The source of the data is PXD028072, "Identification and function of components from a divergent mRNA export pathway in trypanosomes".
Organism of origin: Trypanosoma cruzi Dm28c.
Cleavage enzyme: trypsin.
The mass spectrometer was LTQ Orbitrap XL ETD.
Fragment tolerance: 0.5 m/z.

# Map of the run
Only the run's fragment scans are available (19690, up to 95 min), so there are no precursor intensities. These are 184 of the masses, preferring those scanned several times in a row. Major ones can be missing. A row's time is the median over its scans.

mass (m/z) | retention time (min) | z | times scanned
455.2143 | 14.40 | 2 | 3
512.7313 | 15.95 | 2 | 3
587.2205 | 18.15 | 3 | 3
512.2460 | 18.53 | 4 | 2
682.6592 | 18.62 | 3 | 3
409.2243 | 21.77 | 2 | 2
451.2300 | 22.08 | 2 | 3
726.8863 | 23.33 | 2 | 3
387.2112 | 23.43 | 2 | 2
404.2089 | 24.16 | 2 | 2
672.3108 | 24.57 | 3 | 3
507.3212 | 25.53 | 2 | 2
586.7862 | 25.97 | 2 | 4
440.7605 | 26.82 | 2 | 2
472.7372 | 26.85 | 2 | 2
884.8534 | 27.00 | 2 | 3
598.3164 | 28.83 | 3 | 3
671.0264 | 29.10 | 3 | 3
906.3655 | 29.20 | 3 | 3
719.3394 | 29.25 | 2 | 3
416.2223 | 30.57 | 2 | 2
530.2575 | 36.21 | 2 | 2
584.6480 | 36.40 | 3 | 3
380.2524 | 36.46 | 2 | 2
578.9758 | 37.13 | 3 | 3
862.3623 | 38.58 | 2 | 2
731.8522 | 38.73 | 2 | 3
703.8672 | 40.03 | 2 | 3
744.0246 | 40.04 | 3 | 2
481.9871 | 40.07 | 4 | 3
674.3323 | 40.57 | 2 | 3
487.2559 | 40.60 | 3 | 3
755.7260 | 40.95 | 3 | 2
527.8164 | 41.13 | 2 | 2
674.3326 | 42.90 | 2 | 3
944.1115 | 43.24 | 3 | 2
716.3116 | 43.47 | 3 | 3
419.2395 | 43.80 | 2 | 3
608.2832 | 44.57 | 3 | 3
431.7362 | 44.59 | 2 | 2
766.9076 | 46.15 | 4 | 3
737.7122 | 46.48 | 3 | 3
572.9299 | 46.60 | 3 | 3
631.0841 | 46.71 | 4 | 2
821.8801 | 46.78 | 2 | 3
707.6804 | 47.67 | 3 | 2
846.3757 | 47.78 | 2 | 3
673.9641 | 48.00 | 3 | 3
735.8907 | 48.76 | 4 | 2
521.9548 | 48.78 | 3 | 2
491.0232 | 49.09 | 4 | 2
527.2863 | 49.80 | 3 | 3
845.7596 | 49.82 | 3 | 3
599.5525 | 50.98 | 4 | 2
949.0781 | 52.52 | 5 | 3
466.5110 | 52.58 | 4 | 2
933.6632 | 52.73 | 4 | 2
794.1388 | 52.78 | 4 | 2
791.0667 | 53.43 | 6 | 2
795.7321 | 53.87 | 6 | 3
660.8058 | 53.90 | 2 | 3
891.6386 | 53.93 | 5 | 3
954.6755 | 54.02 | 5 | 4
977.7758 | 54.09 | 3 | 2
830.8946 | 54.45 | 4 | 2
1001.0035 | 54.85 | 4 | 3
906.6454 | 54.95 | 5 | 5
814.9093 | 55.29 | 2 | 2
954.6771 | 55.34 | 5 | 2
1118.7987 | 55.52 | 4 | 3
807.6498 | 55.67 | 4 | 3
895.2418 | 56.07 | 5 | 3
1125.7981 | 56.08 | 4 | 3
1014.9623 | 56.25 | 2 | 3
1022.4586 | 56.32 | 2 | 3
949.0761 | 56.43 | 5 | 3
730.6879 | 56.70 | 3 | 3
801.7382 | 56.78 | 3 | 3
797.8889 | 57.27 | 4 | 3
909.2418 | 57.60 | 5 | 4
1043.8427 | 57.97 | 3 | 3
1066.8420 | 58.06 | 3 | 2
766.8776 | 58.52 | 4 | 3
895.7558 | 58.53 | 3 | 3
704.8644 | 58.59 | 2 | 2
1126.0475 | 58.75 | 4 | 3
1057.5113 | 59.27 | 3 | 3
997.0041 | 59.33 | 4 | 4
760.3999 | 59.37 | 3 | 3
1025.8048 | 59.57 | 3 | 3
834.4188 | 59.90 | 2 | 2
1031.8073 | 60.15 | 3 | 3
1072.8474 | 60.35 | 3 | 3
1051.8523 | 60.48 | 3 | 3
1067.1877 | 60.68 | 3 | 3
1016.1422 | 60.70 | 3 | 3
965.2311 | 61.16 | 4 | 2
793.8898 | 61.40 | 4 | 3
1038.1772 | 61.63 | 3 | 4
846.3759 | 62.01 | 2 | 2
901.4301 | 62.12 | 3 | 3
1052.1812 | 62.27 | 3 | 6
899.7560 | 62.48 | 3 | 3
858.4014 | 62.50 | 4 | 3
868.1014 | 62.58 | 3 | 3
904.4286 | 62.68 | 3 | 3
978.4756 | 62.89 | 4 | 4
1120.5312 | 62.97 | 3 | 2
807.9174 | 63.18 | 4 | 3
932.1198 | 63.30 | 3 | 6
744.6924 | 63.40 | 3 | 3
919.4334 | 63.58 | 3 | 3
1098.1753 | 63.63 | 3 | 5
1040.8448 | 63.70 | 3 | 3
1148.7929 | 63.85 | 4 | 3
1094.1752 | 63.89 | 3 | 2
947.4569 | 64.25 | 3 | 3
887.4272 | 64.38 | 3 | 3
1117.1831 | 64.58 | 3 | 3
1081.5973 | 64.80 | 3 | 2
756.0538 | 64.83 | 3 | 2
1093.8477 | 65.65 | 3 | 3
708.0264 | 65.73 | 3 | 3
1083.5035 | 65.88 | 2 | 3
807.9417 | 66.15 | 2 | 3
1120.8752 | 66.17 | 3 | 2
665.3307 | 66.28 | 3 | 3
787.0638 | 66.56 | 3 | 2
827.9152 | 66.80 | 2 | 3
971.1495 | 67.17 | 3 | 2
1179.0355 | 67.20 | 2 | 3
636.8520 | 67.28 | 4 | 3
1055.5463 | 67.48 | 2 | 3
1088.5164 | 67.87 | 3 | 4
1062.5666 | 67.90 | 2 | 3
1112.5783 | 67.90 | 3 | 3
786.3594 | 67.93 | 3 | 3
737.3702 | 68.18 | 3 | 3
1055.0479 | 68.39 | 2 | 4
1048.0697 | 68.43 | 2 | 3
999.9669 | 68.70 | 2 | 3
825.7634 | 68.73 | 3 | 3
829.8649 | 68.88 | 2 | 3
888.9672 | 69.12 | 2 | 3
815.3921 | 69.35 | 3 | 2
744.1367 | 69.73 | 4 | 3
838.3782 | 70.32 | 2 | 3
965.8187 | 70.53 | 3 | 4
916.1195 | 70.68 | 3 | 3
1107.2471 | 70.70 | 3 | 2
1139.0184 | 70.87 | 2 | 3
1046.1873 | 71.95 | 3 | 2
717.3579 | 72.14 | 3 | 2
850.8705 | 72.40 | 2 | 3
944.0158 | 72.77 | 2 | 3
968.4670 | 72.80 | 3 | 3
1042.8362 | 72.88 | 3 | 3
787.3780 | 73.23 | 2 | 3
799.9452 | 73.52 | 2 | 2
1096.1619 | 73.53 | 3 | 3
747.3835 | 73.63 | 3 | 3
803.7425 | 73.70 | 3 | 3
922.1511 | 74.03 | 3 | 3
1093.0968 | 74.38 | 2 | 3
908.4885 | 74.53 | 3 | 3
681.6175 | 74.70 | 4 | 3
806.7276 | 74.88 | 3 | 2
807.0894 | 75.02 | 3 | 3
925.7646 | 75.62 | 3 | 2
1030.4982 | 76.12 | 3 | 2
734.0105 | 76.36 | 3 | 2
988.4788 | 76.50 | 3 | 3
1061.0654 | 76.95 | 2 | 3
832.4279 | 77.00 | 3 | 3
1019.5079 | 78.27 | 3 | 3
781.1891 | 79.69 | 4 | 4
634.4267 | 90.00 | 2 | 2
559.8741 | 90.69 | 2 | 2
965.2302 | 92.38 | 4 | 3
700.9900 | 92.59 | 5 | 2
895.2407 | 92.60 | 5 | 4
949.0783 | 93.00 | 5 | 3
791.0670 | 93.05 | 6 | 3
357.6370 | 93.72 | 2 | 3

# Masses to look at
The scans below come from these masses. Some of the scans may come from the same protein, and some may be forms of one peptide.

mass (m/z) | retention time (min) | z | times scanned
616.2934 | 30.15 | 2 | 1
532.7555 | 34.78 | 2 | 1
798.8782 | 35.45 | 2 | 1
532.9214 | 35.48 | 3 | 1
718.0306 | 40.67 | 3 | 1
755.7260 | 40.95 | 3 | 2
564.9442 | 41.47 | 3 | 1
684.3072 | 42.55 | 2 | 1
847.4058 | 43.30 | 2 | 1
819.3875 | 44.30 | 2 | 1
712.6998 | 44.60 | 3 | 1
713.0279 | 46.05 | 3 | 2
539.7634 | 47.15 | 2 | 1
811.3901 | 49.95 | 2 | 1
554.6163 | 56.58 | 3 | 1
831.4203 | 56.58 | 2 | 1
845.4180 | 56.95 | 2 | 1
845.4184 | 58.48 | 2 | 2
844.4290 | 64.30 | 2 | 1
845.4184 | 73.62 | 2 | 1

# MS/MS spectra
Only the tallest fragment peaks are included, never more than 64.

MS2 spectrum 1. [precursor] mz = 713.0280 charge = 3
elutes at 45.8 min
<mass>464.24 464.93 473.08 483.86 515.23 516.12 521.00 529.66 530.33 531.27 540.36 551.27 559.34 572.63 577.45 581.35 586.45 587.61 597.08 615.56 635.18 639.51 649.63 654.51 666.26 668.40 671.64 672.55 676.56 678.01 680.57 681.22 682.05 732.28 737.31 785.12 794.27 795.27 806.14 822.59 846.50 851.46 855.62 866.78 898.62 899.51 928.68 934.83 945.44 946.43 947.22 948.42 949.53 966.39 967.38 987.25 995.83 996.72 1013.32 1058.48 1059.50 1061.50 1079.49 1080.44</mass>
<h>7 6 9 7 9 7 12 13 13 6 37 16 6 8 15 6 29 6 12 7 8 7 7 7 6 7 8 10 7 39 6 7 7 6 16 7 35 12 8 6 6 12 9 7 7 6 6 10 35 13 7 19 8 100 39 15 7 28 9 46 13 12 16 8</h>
Sequence: ATITKDDTVLLN(deam)GGGESSMVK - very strong, 98%
Peak labels: 464.24 = y_4 | 551.27 = y_5 | 737.31 = y_7 | 794.27 = y_8 | 851.46 = y_9 | 966.39 = y_10 | 483.86 = y_10(2+) | 1079.49 = y_11 | 540.36 = y_11(2+) | 597.08 = y_12(2+) | 515.23 = b_5 | 846.50 = b_8 | 945.44 = b_9 | 1058.48 = b_10 | 529.66 = b_10(2+) | 586.45 = b_11(2+) | 672.55 = b_13(2+) | 948.42 = y_10-H2O | 1061.50 = y_11-H2O | 521.00 = b_10-H2O(2+) | 577.45 = b_11-H2O(2+) | 795.27 = y_8 isotope | 949.53 = y_10-H2O isotope | 967.38 = y_10 isotope | 1059.50 = b_10 isotope | 1080.44 = y_11 isotope

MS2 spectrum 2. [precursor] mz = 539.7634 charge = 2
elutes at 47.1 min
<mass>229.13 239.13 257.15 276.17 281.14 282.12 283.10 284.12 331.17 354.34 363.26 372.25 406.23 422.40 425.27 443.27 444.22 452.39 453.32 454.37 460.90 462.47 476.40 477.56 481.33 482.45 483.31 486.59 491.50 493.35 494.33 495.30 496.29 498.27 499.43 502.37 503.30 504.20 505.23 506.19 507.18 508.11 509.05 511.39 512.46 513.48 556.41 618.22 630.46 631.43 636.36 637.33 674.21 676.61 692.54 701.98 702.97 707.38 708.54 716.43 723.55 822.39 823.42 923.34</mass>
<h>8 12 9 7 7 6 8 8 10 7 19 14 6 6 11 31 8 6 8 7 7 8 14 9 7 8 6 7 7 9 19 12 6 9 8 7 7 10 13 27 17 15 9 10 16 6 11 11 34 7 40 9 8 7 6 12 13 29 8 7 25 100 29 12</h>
Sequence: (ac)-ITDALC(cam)STR - strong, 90%
Peak labels: 276.17 = y_2 | 363.26 = y_3 | 636.36 = y_5 | 707.38 = y_6 | 822.39 = y_7 | 923.34 = y_8 | 257.15 = b_2 | 372.25 = b_3 | 443.27 = b_4 | 556.41 = b_5 | 716.43 = b_6 | 505.23 = y_4-H2O | 239.13 = b_2-H2O | 425.27 = b_4-H2O | 229.13 = a_2 | 444.22 = b_4 isotope | 637.33 = y_5 isotope | 708.54 = y_6 isotope | 823.42 = y_7 isotope

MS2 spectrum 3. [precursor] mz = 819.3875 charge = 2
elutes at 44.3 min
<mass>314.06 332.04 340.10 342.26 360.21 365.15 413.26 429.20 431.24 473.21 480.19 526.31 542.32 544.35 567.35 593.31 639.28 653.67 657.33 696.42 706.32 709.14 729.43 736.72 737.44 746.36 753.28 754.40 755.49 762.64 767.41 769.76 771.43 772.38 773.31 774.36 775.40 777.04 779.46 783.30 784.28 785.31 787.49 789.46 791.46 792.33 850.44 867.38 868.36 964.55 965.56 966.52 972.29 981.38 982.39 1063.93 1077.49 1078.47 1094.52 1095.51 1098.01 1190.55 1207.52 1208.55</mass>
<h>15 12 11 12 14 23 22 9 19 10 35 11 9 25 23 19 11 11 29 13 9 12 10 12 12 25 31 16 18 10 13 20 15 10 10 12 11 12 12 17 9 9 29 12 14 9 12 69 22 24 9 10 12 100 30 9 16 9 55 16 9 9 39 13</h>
Sequence: DDTVLLNGGGESSM(ox)VK - very strong, 99%
Peak labels: 480.19 = y_4 | 567.35 = y_5 | 696.42 = y_6 | 753.28 = y_7 | 867.38 = y_9 | 981.38 = y_10 | 1094.52 = y_11 | 1207.52 = y_12 | 332.04 = b_3 | 431.24 = b_4 | 544.35 = b_5 | 657.33 = b_6 | 771.43 = b_7 | 1077.49 = y_11-NH3 | 1190.55 = y_12-NH3 | 314.06 = b_3-H2O | 413.26 = b_4-H2O | 526.31 = b_5-H2O | 639.28 = b_6-H2O | 982.39 = y_10 isotope | 1078.47 = y_11-NH3 isotope | 1095.51 = y_11 isotope | 1208.55 = y_12 isotope

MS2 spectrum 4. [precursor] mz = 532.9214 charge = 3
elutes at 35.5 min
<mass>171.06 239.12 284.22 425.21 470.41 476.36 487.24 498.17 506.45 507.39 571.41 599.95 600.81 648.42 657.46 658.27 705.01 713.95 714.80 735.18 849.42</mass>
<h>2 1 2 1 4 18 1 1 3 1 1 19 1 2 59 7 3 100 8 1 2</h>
Sequence: GLIDGETSDYNREK - strong, 90%
Peak labels: 599.95 = y_10(2+) | 657.46 = y_11(2+) | 713.95 = y_12(2+) | 476.36 = y_12(3+) | 171.06 = b_2 | 705.01 = y_12-H2O(2+) | 470.41 = y_12-H2O(3+)

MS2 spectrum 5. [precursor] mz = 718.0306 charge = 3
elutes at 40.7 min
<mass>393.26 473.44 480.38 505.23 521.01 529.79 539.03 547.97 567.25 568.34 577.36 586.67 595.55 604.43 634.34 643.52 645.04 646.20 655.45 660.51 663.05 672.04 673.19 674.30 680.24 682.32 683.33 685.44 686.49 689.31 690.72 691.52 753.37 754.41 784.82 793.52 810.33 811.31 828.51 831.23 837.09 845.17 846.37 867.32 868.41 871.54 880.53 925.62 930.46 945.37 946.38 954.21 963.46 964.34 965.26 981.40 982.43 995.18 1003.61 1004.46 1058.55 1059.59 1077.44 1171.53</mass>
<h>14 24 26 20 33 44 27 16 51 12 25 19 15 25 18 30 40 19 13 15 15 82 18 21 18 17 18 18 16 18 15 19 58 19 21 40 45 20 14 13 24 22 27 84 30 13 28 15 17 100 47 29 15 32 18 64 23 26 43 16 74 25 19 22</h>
Relative to scan 3, this peptide measures about 514.31 Da heavier. Shared peaks include scan 3's y_5, y_7, y_9 and y_10. Shifted by that mass: scan 3's b_3 to 846.37 (b_8 here), b_4 to 945.37 (b_9 here), b_5 to 1058.55 (b_10 here).
Sequence: ATITKDDTVLLNGGGESSM(ox)VK - very strong, 99%
Peak labels: 393.26 = y_3 | 567.25 = y_5 | 753.37 = y_7 | 810.33 = y_8 | 867.32 = y_9 | 981.40 = y_10 | 547.97 = y_11(2+) | 604.43 = y_12(2+) | 846.37 = b_8 | 945.37 = b_9 | 473.44 = b_9(2+) | 1058.55 = b_10 | 529.79 = b_10(2+) | 643.52 = b_12(2+) | 672.04 = b_13(2+) | 793.52 = b_16(2+) | 837.09 = b_17(2+) | 880.53 = b_18(2+) | 954.21 = b_19(2+) | 1003.61 = b_20(2+) | 1077.44 = y_11-NH3 | 521.01 = b_10-H2O(2+) | 634.34 = b_12-H2O(2+) | 691.52 = b_14-H2O(2+) | 871.54 = b_18-H2O(2+) | 568.34 = y_5 isotope | 754.41 = y_7 isotope | 811.31 = y_8 isotope | 868.41 = y_9 isotope | 946.38 = b_9 isotope | 982.43 = y_10 isotope | 1059.59 = b_10 isotope

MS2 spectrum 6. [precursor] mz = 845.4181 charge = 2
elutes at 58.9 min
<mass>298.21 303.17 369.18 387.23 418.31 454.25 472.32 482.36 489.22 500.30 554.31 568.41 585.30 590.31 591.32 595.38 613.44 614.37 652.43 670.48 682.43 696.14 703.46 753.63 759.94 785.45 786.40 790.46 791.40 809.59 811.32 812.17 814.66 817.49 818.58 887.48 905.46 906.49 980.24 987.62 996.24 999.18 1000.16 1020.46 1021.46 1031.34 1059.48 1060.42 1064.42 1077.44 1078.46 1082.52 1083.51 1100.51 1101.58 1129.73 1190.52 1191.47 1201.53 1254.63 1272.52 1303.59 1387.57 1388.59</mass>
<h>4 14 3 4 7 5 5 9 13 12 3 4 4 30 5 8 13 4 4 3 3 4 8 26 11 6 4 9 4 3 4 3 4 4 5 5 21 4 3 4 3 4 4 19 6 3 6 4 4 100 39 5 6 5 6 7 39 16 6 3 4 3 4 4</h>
Sequence: ALDSLLGDS(fo)SLTADQR - weak, 55%; alternatively ALDSLLGDSS(fo)LTADQR - very weak, 35%
Peak labels for the leading candidate: 303.17 = y_2 | 418.31 = y_3 | 489.22 = y_4 | 590.31 = y_5 | 703.46 = y_6 | 790.46 = y_7 | 905.46 = y_8 | 1020.46 = y_9 | 1077.44 = y_10 | 1190.52 = y_11 | 1303.59 = y_12 | 753.63 = y_14(2+) | 387.23 = b_4 | 500.30 = b_5 | 613.44 = b_6 | 670.48 = b_7 | 785.45 = b_8 | 987.62 = b_10 | 1100.51 = b_11 | 1201.53 = b_12 | 1272.52 = b_13 | 1387.57 = b_14 | 887.48 = y_8-H2O | 1059.48 = y_10-H2O | 369.18 = b_4-H2O | 482.36 = b_5-H2O | 595.38 = b_6-H2O | 652.43 = b_7-H2O | 1082.52 = b_11-H2O | 1254.63 = b_13-H2O | 585.30 = a_6 | 591.32 = y_5 isotope | 614.37 = b_6 isotope | 786.40 = b_8 isotope | 791.40 = y_7 isotope | 906.49 = y_8 isotope | 1021.46 = y_9 isotope | 1078.46 = y_10 isotope | 1191.47 = y_11 isotope | 1388.59 = b_14 isotope

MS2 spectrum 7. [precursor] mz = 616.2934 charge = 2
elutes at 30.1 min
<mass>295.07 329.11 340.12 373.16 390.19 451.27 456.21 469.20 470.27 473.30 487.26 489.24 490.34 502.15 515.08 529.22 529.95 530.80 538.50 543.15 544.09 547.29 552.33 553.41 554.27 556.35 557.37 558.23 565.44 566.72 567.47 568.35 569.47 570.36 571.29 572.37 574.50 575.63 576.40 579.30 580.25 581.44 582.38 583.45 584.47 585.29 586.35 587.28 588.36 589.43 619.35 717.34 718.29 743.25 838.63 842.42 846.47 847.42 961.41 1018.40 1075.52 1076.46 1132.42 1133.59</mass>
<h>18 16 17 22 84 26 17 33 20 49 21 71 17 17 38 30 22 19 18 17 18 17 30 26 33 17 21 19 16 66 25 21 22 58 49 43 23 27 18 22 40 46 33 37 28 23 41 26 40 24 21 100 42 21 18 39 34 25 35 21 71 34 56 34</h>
Sequence: VGGGS(fo)EVEVNEK - moderate, 75%
Peak labels: 390.19 = y_3 | 489.24 = y_4 | 717.34 = y_6 | 846.47 = y_7 | 961.41 = y_8 | 1018.40 = y_9 | 1075.52 = y_10 | 538.50 = y_10(2+) | 1132.42 = y_11 | 566.72 = y_11(2+) | 515.08 = b_6 | 743.25 = b_8 | 842.42 = b_9 | 373.16 = y_3-NH3 | 490.34 = y_4 isotope | 718.29 = y_6 isotope | 1076.46 = y_10 isotope | 1133.59 = y_11 isotope

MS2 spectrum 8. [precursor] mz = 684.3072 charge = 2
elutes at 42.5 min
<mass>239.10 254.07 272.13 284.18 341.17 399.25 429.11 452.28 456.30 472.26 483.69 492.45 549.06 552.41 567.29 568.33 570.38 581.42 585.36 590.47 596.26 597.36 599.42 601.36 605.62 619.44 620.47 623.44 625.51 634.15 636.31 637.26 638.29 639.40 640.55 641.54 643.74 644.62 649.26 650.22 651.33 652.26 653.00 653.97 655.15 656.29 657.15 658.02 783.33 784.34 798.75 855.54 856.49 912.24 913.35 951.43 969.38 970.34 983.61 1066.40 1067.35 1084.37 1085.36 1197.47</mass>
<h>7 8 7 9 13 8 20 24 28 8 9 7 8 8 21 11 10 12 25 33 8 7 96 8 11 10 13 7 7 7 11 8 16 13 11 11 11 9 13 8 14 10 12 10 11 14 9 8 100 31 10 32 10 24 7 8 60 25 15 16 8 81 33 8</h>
Sequence: GLIDGET(fo)SDYNR - strong, 85%
Peak labels: 452.28 = y_3 | 567.29 = y_4 | 783.33 = y_6 | 912.24 = y_7 | 969.38 = y_8 | 1084.37 = y_9 | 1197.47 = y_10 | 599.42 = y_10(2+) | 284.18 = b_3 | 399.25 = b_4 | 456.30 = b_5 | 585.36 = b_6 | 272.13 = y_2-NH3 | 636.31 = y_5-H2O | 951.43 = y_8-H2O | 1066.40 = y_9-H2O | 590.47 = y_10-H2O(2+) | 784.34 = y_6 isotope | 913.35 = y_7 isotope | 970.34 = y_8 isotope | 1085.36 = y_9 isotope

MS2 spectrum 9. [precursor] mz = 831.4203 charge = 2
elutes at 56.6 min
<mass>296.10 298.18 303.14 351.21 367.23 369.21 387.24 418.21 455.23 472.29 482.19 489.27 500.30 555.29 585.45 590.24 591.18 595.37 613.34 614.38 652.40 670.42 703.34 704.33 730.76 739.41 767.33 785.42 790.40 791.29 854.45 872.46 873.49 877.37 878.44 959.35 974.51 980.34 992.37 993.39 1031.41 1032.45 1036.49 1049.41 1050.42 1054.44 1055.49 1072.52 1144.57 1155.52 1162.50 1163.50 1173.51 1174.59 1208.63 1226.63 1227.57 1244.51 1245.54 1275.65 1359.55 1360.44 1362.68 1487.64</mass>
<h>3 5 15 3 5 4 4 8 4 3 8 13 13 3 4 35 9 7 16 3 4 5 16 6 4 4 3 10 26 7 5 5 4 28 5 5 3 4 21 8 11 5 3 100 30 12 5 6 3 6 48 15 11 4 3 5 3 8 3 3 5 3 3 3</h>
Sequence: ALDSLLGDSSLTADQR - very strong, 99%
Peak labels: 303.14 = y_2 | 418.21 = y_3 | 489.27 = y_4 | 590.24 = y_5 | 703.34 = y_6 | 790.40 = y_7 | 877.37 = y_8 | 992.37 = y_9 | 1049.41 = y_10 | 1162.50 = y_11 | 1275.65 = y_12 | 1362.68 = y_13 | 739.41 = y_14(2+) | 387.24 = b_4 | 500.30 = b_5 | 613.34 = b_6 | 670.42 = b_7 | 785.42 = b_8 | 872.46 = b_9 | 959.35 = b_10 | 1072.52 = b_11 | 1173.51 = b_12 | 1244.51 = b_13 | 1359.55 = b_14 | 1487.64 = b_15 | 974.51 = y_9-H2O | 1031.41 = y_10-H2O | 1144.57 = y_11-H2O | 369.21 = b_4-H2O | 482.19 = b_5-H2O | 595.37 = b_6-H2O | 652.40 = b_7-H2O | 767.33 = b_8-H2O | 854.45 = b_9-H2O | 1054.44 = b_11-H2O | 1155.52 = b_12-H2O | 1226.63 = b_13-H2O | 585.45 = a_6 | 591.18 = y_5 isotope | 614.38 = b_6 isotope | 704.33 = y_6 isotope | 791.29 = y_7 isotope | 873.49 = b_9 isotope | 878.44 = y_8 isotope | 993.39 = y_9 isotope | 1050.42 = y_10 isotope | 1055.49 = b_11-H2O isotope | 1163.50 = y_11 isotope | 1174.59 = b_12 isotope | 1227.57 = b_13-H2O isotope | 1245.54 = b_13 isotope | 1360.44 = b_14 isotope

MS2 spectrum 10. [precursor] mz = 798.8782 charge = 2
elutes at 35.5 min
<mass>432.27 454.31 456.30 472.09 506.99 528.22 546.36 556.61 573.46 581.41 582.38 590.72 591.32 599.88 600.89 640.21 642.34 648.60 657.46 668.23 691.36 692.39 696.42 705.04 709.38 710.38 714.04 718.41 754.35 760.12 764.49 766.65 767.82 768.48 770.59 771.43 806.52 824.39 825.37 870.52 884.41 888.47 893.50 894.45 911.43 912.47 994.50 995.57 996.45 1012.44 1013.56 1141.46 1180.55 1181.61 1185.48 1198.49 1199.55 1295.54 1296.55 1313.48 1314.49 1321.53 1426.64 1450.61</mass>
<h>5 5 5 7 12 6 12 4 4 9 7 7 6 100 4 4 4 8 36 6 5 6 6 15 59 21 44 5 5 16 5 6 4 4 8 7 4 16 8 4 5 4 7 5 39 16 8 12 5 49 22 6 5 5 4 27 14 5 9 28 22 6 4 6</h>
The same neutral mass as scan 4, in a different charge state and at about the same time. Recurring here: scan 4's y_10(2+), y_11(2+) and y_12(2+).
Sequence: GLIDGETSDYNREK - very strong, 99%
Peak labels: 432.27 = y_3 | 546.36 = y_4 | 709.38 = y_5 | 824.39 = y_6 | 911.43 = y_7 | 1012.44 = y_8 | 506.99 = y_8(2+) | 1141.46 = y_9 | 1198.49 = y_10 | 599.88 = y_10(2+) | 1313.48 = y_11 | 657.46 = y_11(2+) | 1426.64 = y_12 | 714.04 = y_12(2+) | 770.59 = y_13(2+) | 456.30 = b_5 | 888.47 = b_9 | 1321.53 = b_12 | 1450.61 = b_13 | 528.22 = y_4-H2O | 691.36 = y_5-H2O | 692.39 = y_5-NH3 | 893.50 = y_7-H2O | 994.50 = y_8-H2O | 1180.55 = y_10-H2O | 1181.61 = y_10-NH3 | 1295.54 = y_11-H2O | 1296.55 = y_11-NH3 | 705.04 = y_12-H2O(2+) | 668.23 = b_7-H2O | 870.52 = b_9-H2O | 710.38 = y_5 isotope | 825.37 = y_6 isotope | 912.47 = y_7 isotope | 1013.56 = y_8 isotope | 1199.55 = y_10 isotope | 1314.49 = y_11 isotope

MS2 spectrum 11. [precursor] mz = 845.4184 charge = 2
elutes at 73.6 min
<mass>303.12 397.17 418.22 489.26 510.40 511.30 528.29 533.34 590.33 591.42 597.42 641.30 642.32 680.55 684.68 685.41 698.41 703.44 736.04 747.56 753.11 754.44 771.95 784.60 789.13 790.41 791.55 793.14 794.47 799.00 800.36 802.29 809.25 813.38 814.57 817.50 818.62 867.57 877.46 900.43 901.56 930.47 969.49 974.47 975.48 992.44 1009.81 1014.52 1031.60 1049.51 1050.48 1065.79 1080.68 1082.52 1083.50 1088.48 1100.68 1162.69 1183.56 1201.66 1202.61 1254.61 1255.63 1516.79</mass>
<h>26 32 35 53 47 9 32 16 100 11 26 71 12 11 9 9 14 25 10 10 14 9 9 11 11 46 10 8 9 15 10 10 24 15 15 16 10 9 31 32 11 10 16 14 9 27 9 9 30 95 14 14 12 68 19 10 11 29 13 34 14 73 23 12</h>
Relative to scan 9, the neutral mass is about 28.00 Da heavier. The peaks in common include scan 9's y_4, y_5, y_6, y_7, y_8, y_9, y_10 and y_11. Moved by the same mass: that scan's b_5 to 528.29, b_6 to 641.30, b_7 to 698.41, b_8 to 813.38, b_9 to 900.43.
Sequence: (fo)-ALDSLLGDSSLTADQR - weak, 60%; alternatively ALDS(fo)LLGDSSLTADQR - very weak, 25%
Peak labels for the leading candidate: 303.12 = y_2 | 418.22 = y_3 | 489.26 = y_4 | 590.33 = y_5 | 703.44 = y_6 | 790.41 = y_7 | 877.46 = y_8 | 992.44 = y_9 | 1049.51 = y_10 | 1162.69 = y_11 | 528.29 = b_5 | 641.30 = b_6 | 698.41 = b_7 | 813.38 = b_8 | 900.43 = b_9 | 1100.68 = b_11 | 1201.66 = b_12 | 685.41 = y_6-H2O | 974.47 = y_9-H2O | 397.17 = b_4-H2O | 969.49 = b_10-H2O | 1082.52 = b_11-H2O | 1183.56 = b_12-H2O | 1254.61 = b_13-H2O | 591.42 = y_5 isotope | 642.32 = b_6 isotope | 791.55 = y_7 isotope | 901.56 = b_9 isotope | 1050.48 = y_10 isotope | 1083.50 = b_11-H2O isotope | 1202.61 = b_12 isotope | 1255.63 = b_13-H2O isotope

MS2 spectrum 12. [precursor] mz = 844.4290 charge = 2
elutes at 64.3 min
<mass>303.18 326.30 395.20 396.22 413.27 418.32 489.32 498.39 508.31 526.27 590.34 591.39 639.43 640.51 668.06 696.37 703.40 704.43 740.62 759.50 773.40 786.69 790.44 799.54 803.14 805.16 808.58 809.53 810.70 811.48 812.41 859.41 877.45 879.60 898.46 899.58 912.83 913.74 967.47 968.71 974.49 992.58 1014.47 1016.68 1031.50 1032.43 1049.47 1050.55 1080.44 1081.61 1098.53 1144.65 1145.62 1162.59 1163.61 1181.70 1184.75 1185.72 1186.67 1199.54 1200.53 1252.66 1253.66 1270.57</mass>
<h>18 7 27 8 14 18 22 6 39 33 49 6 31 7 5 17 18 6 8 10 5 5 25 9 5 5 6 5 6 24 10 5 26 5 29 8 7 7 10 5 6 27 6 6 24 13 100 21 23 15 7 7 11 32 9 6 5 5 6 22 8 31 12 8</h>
Against scan 9, the neutral mass is about 26.02 Da heavier. Shared peaks include that scan's y_4, y_5, y_6, y_7, y_8, y_9, y_10 and y_11. Moved by the same mass: scan 9's b_4 to 413.27, b_5 to 526.27, b_6 to 639.43, b_7 to 696.37, b_8 to 811.48.
Sequence: (+26)-ALDSLLGDSSLTADQR - strong, 90%
Peak labels: 303.18 = y_2 | 418.32 = y_3 | 489.32 = y_4 | 590.34 = y_5 | 703.40 = y_6 | 790.44 = y_7 | 877.45 = y_8 | 992.58 = y_9 | 1049.47 = y_10 | 1162.59 = y_11 | 326.30 = b_3 | 413.27 = b_4 | 526.27 = b_5 | 639.43 = b_6 | 696.37 = b_7 | 811.48 = b_8 | 898.46 = b_9 | 1098.53 = b_11 | 1199.54 = b_12 | 1270.57 = b_13 | 773.40 = y_7-NH3 | 859.41 = y_8-H2O | 974.49 = y_9-H2O | 1031.50 = y_10-H2O | 1144.65 = y_11-H2O | 1145.62 = y_11-NH3 | 395.20 = b_4-H2O | 508.31 = b_5-H2O | 967.47 = b_10-H2O | 1181.70 = b_12-H2O | 1252.66 = b_13-H2O | 498.39 = a_5 | 591.39 = y_5 isotope | 640.51 = b_6 isotope | 704.43 = y_6 isotope | 812.41 = b_8 isotope | 899.58 = b_9 isotope | 1032.43 = y_10-H2O isotope | 1050.55 = y_10 isotope | 1163.61 = y_11 isotope | 1200.53 = b_12 isotope | 1253.66 = b_13-H2O isotope

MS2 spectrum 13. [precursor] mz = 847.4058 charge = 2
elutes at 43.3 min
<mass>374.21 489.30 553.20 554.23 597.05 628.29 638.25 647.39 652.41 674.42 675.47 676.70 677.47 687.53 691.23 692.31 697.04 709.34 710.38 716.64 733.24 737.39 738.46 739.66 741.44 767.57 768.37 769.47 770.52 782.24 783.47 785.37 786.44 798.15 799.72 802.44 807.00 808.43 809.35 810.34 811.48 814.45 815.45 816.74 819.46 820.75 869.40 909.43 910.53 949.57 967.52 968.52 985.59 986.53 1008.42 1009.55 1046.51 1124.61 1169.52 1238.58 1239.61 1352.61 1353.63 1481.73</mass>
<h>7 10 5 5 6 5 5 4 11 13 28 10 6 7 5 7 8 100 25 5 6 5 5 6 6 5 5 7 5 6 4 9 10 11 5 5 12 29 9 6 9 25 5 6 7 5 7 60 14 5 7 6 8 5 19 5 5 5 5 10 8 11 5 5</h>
Sequence: VLENN(deam)DVTVGYDAQR - strong, 85%; alternatively VLEN(deam)NDVTVGYDAQR - very weak, 10%
Peak labels for the leading candidate: 374.21 = y_3 | 489.30 = y_4 | 652.41 = y_5 | 709.34 = y_6 | 808.43 = y_7 | 909.43 = y_8 | 1008.42 = y_9 | 1238.58 = y_11 | 1352.61 = y_12 | 1481.73 = y_13 | 741.44 = y_13(2+) | 798.15 = y_14(2+) | 785.37 = b_7 | 985.59 = b_9 | 691.23 = y_6-H2O | 692.31 = y_6-NH3 | 554.23 = b_5-NH3 | 768.37 = b_7-NH3 | 869.40 = b_8-NH3 | 967.52 = b_9-H2O | 710.38 = y_6 isotope | 809.35 = y_7 isotope | 910.53 = y_8 isotope | 986.53 = b_9 isotope | 1009.55 = y_9 isotope | 1239.61 = y_11 isotope | 1353.63 = y_12 isotope

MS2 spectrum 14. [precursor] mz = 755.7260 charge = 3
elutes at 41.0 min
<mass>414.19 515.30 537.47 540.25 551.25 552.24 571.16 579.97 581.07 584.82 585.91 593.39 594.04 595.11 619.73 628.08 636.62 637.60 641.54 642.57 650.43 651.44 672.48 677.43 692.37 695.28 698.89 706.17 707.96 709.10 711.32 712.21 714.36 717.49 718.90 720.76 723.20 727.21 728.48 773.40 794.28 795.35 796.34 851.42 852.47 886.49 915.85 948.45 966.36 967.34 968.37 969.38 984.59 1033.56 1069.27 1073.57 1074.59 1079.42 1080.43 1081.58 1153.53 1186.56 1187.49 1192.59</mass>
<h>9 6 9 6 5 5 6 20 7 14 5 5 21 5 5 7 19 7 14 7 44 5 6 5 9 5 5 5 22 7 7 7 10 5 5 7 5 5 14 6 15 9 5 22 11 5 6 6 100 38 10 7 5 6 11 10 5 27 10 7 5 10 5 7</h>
Relative to scan 1, the neutral mass is about 128.09 Da heavier. Recurring here: scan 1's y_5, y_8, y_9, y_10, y_11 and y_11(2+). Moved by the same mass, divided by the ion's charge: scan 1's b_9 to 1073.57 (b_10 here), b_10 to 1186.56 (b_11 here), b_10(2+) to 594.04 (b_11(2+) here), b_11(2+) to 650.43 (b_12(2+) here).
Sequence: KATITKDDTVLLN(deam)GGGESSMVK - strong, 90%
Peak labels: 551.25 = y_5 | 794.28 = y_8 | 851.42 = y_9 | 966.36 = y_10 | 1079.42 = y_11 | 540.25 = y_11(2+) | 1192.59 = y_12 | 1033.56 = y_20(2+) | 1069.27 = y_21(2+) | 414.19 = b_4 | 515.30 = b_5 | 1073.57 = b_10 | 537.47 = b_10(2+) | 1186.56 = b_11 | 594.04 = b_11(2+) | 650.43 = b_12(2+) | 707.96 = b_13(2+) | 641.54 = b_12-H2O(2+) | 795.35 = y_8 isotope | 852.47 = y_9 isotope | 967.34 = y_10 isotope | 1074.59 = b_10 isotope | 1080.43 = y_11 isotope | 1187.49 = b_11 isotope

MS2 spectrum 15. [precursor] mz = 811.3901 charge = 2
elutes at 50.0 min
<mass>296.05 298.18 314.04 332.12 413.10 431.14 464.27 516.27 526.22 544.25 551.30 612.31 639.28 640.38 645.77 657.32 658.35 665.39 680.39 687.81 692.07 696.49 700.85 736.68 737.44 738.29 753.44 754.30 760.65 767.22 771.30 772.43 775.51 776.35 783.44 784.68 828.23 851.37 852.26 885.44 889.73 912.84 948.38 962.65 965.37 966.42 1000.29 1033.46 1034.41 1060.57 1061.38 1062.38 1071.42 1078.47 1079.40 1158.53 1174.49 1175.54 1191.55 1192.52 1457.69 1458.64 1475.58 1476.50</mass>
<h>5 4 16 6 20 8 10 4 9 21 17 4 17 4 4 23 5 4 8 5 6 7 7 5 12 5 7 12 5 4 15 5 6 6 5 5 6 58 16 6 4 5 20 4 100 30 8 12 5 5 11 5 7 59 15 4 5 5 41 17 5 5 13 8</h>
Against scan 3, this peptide measures about 15.99 Da lighter. The peaks in common include scan 3's b_3, b_4, b_5, b_6 and b_7. Moved by the same mass: scan 3's y_4 to 464.27, y_5 to 551.30, y_6 to 680.39, y_7 to 737.44, y_9 to 851.37.
Sequence: DDTVLLNGGGESSMVK - very strong, 99%
Peak labels: 464.27 = y_4 | 551.30 = y_5 | 680.39 = y_6 | 737.44 = y_7 | 851.37 = y_9 | 965.37 = y_10 | 1078.47 = y_11 | 1191.55 = y_12 | 645.77 = y_13(2+) | 696.49 = y_14(2+) | 332.12 = b_3 | 431.14 = b_4 | 544.25 = b_5 | 657.32 = b_6 | 771.30 = b_7 | 885.44 = b_9 | 1071.42 = b_11 | 1158.53 = b_12 | 1475.58 = b_15 | 776.35 = y_8-H2O | 948.38 = y_10-NH3 | 1060.57 = y_11-H2O | 1061.38 = y_11-NH3 | 1174.49 = y_12-NH3 | 314.04 = b_3-H2O | 413.10 = b_4-H2O | 526.22 = b_5-H2O | 639.28 = b_6-H2O | 753.44 = b_7-H2O | 754.30 = b_7-NH3 | 1457.69 = b_15-H2O | 1458.64 = b_15-NH3 | 516.27 = a_5 | 640.38 = b_6-H2O isotope | 658.35 = b_6 isotope | 738.29 = y_7 isotope | 772.43 = b_7 isotope | 852.26 = y_9 isotope | 966.42 = y_10 isotope | 1062.38 = y_11-NH3 isotope | 1079.40 = y_11 isotope | 1192.52 = y_12 isotope | 1476.50 = b_15 isotope

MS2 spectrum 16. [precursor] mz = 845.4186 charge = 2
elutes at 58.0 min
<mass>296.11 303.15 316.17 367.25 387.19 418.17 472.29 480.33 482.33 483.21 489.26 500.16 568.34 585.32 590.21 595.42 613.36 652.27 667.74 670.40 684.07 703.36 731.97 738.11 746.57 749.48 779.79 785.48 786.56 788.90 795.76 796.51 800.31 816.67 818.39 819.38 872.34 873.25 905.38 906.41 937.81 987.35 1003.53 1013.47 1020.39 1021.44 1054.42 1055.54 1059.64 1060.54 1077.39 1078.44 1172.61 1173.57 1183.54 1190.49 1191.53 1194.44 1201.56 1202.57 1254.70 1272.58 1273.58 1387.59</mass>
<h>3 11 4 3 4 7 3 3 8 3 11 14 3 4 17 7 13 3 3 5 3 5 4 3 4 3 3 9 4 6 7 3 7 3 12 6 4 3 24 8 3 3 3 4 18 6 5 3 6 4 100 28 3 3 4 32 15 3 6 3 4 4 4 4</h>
Compared with scan 9, the neutral mass is about 28.00 Da heavier. The peaks in common include scan 9's b_7, b_8, b_9, y_2, y_3, y_4, y_5 and y_6. Moved by the same mass: that scan's b_10 to 987.35, b_12 to 1201.56, b_13 to 1272.58, b_14 to 1387.59, y_7 to 818.39.
Sequence: ALDSLLGDSS(fo)LTADQR - strong, 85%
Peak labels: 303.15 = y_2 | 418.17 = y_3 | 489.26 = y_4 | 590.21 = y_5 | 703.36 = y_6 | 818.39 = y_7 | 905.38 = y_8 | 1020.39 = y_9 | 1077.39 = y_10 | 1190.49 = y_11 | 387.19 = b_4 | 500.16 = b_5 | 613.36 = b_6 | 670.40 = b_7 | 785.48 = b_8 | 872.34 = b_9 | 987.35 = b_10 | 1201.56 = b_12 | 1272.58 = b_13 | 1387.59 = b_14 | 800.31 = y_7-H2O | 1172.61 = y_11-H2O | 482.33 = b_5-H2O | 595.42 = b_6-H2O | 1183.54 = b_12-H2O | 472.29 = a_5 | 585.32 = a_6 | 786.56 = b_8 isotope | 819.38 = y_7 isotope | 906.41 = y_8 isotope | 1021.44 = y_9 isotope | 1078.44 = y_10 isotope | 1191.53 = y_11 isotope | 1202.57 = b_12 isotope | 1273.58 = b_13 isotope

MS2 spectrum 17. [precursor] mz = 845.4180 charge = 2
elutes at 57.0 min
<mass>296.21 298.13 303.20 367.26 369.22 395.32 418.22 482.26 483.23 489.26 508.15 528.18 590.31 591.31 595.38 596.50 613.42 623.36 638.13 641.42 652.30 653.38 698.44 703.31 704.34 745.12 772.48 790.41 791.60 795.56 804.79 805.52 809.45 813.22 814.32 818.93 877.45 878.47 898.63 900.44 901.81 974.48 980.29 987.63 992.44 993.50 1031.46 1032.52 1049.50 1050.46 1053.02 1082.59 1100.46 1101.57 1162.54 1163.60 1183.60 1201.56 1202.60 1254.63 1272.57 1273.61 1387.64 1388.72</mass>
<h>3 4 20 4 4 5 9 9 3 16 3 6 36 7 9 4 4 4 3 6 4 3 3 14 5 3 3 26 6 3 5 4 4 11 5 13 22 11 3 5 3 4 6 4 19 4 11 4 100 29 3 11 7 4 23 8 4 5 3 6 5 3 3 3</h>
The same precursor as scan 16. A modification may sit on another residue here, which would move the fragments between the two sites. Recurring here: that scan's b_12, b_13, b_14, y_2, y_3, y_4, y_5 and y_6.
Sequence: ALDS(fo)LLGDSSLTADQR - weak, 60%; alternatively (fo)-ALDSLLGDSSLTADQR - very weak, 20%
Peak labels for the leading candidate: 303.20 = y_2 | 418.22 = y_3 | 489.26 = y_4 | 590.31 = y_5 | 703.31 = y_6 | 790.41 = y_7 | 877.45 = y_8 | 992.44 = y_9 | 1049.50 = y_10 | 1162.54 = y_11 | 528.18 = b_5 | 641.42 = b_6 | 698.44 = b_7 | 900.44 = b_9 | 1100.46 = b_11 | 1201.56 = b_12 | 1272.57 = b_13 | 1387.64 = b_14 | 772.48 = y_7-H2O | 974.48 = y_9-H2O | 1031.46 = y_10-H2O | 623.36 = b_6-H2O | 1082.59 = b_11-H2O | 1183.60 = b_12-H2O | 1254.63 = b_13-H2O | 613.42 = a_6 | 591.31 = y_5 isotope | 704.34 = y_6 isotope | 791.60 = y_7 isotope | 878.47 = y_8 isotope | 993.50 = y_9 isotope | 1050.46 = y_10 isotope | 1101.57 = b_11 isotope | 1163.60 = y_11 isotope | 1202.60 = b_12 isotope | 1273.61 = b_13 isotope | 1388.72 = b_14 isotope

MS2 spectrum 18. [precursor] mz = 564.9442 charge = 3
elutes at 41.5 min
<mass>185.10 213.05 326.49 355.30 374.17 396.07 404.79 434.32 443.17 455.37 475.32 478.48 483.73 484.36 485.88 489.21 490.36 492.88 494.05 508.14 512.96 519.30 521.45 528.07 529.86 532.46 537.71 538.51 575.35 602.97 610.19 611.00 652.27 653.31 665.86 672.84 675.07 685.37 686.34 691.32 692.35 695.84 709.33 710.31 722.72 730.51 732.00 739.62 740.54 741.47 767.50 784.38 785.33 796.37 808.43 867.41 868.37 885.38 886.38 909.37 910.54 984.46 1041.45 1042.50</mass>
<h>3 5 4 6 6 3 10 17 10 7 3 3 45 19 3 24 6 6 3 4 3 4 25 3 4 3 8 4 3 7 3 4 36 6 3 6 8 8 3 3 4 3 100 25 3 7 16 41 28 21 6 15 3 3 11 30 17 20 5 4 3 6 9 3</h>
Compared with scan 13, this peptide measures about 0.99 Da lighter. Shared peaks include scan 13's y_3, y_4, y_5, y_6, y_7 and y_8.
Sequence: VLENNDVTVGYDAQR - very strong, 99%
Peak labels: 374.17 = y_3 | 489.21 = y_4 | 652.27 = y_5 | 709.33 = y_6 | 808.43 = y_7 | 404.79 = y_7(2+) | 909.37 = y_8 | 455.37 = y_8(2+) | 213.05 = b_2 | 685.37 = b_6 | 784.38 = b_7 | 885.38 = b_8 | 443.17 = b_8(2+) | 984.46 = b_9 | 492.88 = b_9(2+) | 1041.45 = b_10 | 521.45 = b_10(2+) | 602.97 = b_11(2+) | 695.84 = b_13(2+) | 691.32 = y_6-H2O | 732.00 = y_13-H2O(2+) | 867.41 = b_8-H2O | 434.32 = b_8-H2O(2+) | 483.73 = b_9-H2O(2+) | 185.10 = a_2 | 490.36 = y_4 isotope | 653.31 = y_5 isotope | 686.34 = b_6 isotope | 710.31 = y_6 isotope | 785.33 = b_7 isotope | 868.37 = b_8-H2O isotope | 886.38 = b_8 isotope | 910.54 = y_8 isotope | 1042.50 = b_10 isotope

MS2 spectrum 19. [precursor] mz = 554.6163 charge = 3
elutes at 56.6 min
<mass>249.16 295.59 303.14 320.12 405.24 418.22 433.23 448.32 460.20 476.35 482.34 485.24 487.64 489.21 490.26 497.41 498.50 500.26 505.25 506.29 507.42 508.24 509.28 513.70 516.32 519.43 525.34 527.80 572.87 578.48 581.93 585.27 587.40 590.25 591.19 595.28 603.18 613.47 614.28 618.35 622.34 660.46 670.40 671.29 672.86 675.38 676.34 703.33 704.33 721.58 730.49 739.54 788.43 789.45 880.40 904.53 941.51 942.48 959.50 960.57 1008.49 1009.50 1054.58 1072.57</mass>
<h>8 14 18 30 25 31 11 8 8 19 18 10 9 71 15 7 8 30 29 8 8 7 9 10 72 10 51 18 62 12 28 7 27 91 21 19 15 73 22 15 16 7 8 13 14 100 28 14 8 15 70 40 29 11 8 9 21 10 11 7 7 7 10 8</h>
Same neutral mass as scan 9, at another charge and at about the same time. Shared peaks include that scan's b_10, b_11, y_2, y_3, y_4, y_5, y_6 and y_14(2+).
Sequence: ALDSLLGDSSLTADQR - very strong, 99%
Peak labels: 303.14 = y_2 | 418.22 = y_3 | 489.21 = y_4 | 590.25 = y_5 | 295.59 = y_5(2+) | 703.33 = y_6 | 525.34 = y_10(2+) | 581.93 = y_11(2+) | 739.54 = y_14(2+) | 500.26 = b_5 | 613.47 = b_6 | 670.40 = b_7 | 959.50 = b_10 | 1072.57 = b_11 | 587.40 = b_12(2+) | 516.32 = y_10-H2O(2+) | 572.87 = y_11-H2O(2+) | 730.49 = y_14-H2O(2+) | 595.28 = b_6-H2O | 527.80 = b_11-H2O(2+) | 578.48 = b_12-H2O(2+) | 671.29 = b_14-H2O(2+) | 585.27 = a_6 | 490.26 = y_4 isotope | 591.19 = y_5 isotope | 614.28 = b_6 isotope | 704.33 = y_6 isotope | 960.57 = b_10 isotope

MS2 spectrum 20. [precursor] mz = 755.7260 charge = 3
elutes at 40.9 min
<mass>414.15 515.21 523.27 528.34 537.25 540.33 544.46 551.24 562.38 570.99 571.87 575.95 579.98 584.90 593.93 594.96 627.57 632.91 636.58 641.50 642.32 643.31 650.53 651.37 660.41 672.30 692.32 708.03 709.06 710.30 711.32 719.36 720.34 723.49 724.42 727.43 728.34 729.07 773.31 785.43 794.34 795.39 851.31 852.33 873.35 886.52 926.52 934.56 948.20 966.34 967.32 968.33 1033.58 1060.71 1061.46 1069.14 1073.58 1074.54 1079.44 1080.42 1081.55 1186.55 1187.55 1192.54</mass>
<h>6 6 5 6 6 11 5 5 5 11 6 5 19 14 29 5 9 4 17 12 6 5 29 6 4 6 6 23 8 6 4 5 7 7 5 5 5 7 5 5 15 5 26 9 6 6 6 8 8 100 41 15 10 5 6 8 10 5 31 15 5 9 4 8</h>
Same precursor as scan 14 and at about the same time. Shared peaks include that scan's y_8, y_9, y_10, y_11, y_11(2+), y_12, y_20(2+) and y_21(2+).
Sequence: KATITKDDTVLLN(deam)GGGESSMVK - very strong, 98%
Peak labels: 551.24 = y_5 | 794.34 = y_8 | 851.31 = y_9 | 966.34 = y_10 | 1079.44 = y_11 | 540.33 = y_11(2+) | 1192.54 = y_12 | 926.52 = y_18(2+) | 1033.58 = y_20(2+) | 1069.14 = y_21(2+) | 414.15 = b_4 | 515.21 = b_5 | 873.35 = b_8 | 1073.58 = b_10 | 537.25 = b_10(2+) | 1186.55 = b_11 | 593.93 = b_11(2+) | 650.53 = b_12(2+) | 708.03 = b_13(2+) | 719.36 = y_7-H2O | 1061.46 = y_11-H2O | 641.50 = b_12-H2O(2+) | 795.39 = y_8 isotope | 852.33 = y_9 isotope | 967.32 = y_10 isotope | 1074.54 = b_10 isotope | 1080.42 = y_11 isotope | 1187.55 = b_11 isotope

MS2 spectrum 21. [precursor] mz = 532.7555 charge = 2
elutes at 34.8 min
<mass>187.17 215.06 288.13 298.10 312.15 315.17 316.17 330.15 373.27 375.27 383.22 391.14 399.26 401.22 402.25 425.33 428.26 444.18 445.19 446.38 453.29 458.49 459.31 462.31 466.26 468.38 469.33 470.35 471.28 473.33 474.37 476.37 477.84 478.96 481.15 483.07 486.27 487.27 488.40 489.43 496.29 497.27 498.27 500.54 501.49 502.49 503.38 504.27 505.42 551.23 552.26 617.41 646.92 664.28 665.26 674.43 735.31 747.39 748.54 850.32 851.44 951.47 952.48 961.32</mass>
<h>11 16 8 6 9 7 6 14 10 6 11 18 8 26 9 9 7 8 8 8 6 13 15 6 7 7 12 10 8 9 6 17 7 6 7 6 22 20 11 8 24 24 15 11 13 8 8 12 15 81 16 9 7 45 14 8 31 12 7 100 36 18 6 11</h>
Sequence: ITDALC(cam)S(fo)TR - weak, 55%; alternatively ITDALC(cam)ST(fo)R - very weak, 35%
Peak labels for the leading candidate: 391.14 = y_3 | 551.23 = y_4 | 664.28 = y_5 | 735.31 = y_6 | 850.32 = y_7 | 951.47 = y_8 | 476.37 = y_8(2+) | 215.06 = b_2 | 330.15 = b_3 | 401.22 = b_4 | 674.43 = b_6 | 312.15 = b_3-H2O | 383.22 = b_4-H2O | 496.29 = b_5-H2O | 187.17 = a_2 | 486.27 = a_5 | 402.25 = b_4 isotope | 552.26 = y_4 isotope | 665.26 = y_5 isotope | 851.44 = y_7 isotope | 952.48 = y_8 isotope

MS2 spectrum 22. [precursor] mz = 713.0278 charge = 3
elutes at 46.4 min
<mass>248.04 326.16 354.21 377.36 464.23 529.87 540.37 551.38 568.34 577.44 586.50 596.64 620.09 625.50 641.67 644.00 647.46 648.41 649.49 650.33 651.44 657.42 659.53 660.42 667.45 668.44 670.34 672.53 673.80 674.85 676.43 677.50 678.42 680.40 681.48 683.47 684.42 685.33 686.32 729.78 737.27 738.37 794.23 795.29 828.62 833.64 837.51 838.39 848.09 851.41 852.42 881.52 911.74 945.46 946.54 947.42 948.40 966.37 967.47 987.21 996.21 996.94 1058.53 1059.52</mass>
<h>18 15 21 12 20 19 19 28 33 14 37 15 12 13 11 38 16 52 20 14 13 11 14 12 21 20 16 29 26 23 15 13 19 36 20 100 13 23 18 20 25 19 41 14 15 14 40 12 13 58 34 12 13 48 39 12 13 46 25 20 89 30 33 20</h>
The same precursor as scan 1. Recurring here: scan 1's b_13(2+), y_4, y_5, y_7, y_9, y_10, y_11(2+) and y_12(2+).
Sequence: ATITKDDTVLLN(deam)GGGESSMVK - very strong, 98%
Peak labels: 377.36 = y_3 | 464.23 = y_4 | 551.38 = y_5 | 680.40 = y_6 | 737.27 = y_7 | 851.41 = y_9 | 966.37 = y_10 | 540.37 = y_11(2+) | 596.64 = y_12(2+) | 945.46 = b_9 | 1058.53 = b_10 | 529.87 = b_10(2+) | 586.50 = b_11(2+) | 644.00 = b_12(2+) | 672.53 = b_13(2+) | 837.51 = b_17(2+) | 996.21 = b_20(2+) | 794.23 = y_8 or b_16(2+) | 681.48 = y_6 isotope | 852.42 = y_9 isotope | 967.47 = y_10 isotope | 1059.52 = b_10 isotope

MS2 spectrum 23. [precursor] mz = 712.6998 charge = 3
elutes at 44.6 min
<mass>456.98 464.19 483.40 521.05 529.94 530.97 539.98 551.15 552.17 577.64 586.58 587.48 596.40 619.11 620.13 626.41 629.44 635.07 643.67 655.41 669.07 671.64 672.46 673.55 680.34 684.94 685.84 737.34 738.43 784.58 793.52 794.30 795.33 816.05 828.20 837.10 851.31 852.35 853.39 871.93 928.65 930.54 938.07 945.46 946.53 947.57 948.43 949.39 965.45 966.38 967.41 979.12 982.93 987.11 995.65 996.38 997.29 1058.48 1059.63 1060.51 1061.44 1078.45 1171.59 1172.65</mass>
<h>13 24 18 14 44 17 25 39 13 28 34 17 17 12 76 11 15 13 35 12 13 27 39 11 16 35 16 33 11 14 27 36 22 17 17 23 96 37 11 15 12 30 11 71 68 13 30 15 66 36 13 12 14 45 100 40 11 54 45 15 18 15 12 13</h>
Compared with scan 22, this peptide measures about 0.98 Da lighter. Shared peaks include that scan's b_17(2+), y_4, y_5, y_6, y_7, y_9, y_11(2+) and y_12(2+).
Sequence: ATITKDDTVLLNGGGESSMVK - very strong, 99%
Peak labels: 464.19 = y_4 | 551.15 = y_5 | 680.34 = y_6 | 737.34 = y_7 | 794.30 = y_8 | 851.31 = y_9 | 965.45 = y_10 | 483.40 = y_10(2+) | 1078.45 = y_11 | 539.98 = y_11(2+) | 596.40 = y_12(2+) | 982.93 = y_19(2+) | 945.46 = b_9 | 1058.48 = b_10 | 529.94 = b_10(2+) | 1171.59 = b_11 | 586.58 = b_11(2+) | 643.67 = b_12(2+) | 793.52 = b_16(2+) | 837.10 = b_17(2+) | 995.65 = b_20(2+) | 1061.44 = y_11-NH3 | 552.17 = y_5 isotope | 738.43 = y_7 isotope | 795.33 = y_8 isotope | 852.35 = y_9 isotope | 966.38 = y_10 isotope | 1059.63 = b_10 isotope

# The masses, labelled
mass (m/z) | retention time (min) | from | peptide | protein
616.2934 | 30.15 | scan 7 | VGGGS(fo)EVEVNEK (uncertain) | HSP60, if the peptide is right
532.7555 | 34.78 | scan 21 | ITDALC(cam)S(fo)TR (site uncertain) | HSP60
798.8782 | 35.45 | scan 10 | GLIDGETSDYNREK | HSP60
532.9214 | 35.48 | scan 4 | GLIDGETSDYNREK | HSP60
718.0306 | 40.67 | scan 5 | ATITKDDTVLLNGGGESSM(ox)VK | HSP60
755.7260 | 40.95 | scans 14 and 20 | KATITKDDTVLLN(deam)GGGESSMVK | HSP60
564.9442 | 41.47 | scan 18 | VLENNDVTVGYDAQR | HSP60
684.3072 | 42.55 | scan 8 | GLIDGET(fo)SDYNR | HSP60
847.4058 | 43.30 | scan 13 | VLENN(deam)DVTVGYDAQR (site uncertain) | HSP60
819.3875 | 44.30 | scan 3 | DDTVLLNGGGESSM(ox)VK | HSP60
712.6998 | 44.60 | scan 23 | ATITKDDTVLLNGGGESSMVK | HSP60
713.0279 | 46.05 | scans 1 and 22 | ATITKDDTVLLN(deam)GGGESSMVK | HSP60
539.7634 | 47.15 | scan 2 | (ac)-ITDALC(cam)STR | HSP60
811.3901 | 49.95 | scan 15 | DDTVLLNGGGESSMVK | HSP60
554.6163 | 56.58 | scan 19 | ALDSLLGDSSLTADQR | HSP60
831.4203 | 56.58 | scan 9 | ALDSLLGDSSLTADQR | HSP60
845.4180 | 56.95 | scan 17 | ALDS(fo)LLGDSSLTADQR (uncertain) | HSP60, if the peptide is right
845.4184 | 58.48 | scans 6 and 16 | ALDSLLGDSS(fo)LTADQR | HSP60
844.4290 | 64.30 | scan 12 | (+26)-ALDSLLGDSSLTADQR | HSP60
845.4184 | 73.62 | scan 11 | (fo)-ALDSLLGDSSLTADQR (site uncertain) | HSP60

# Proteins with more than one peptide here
- Scans 1, 2, 3, 4, 5, 6, 8, 9, 10, 11, 12, 13, 14, 15, 16, 18, 19, 20, 21, 22 and 23: 8 peptides of Chaperonin HSP60, mitochondrial (HSP60, Q95046). These scans cover residues 332-353, 361-374, 406-414, 435-450 and 482-496 of its 562 residues. Scans 7 and 17 may belong here too.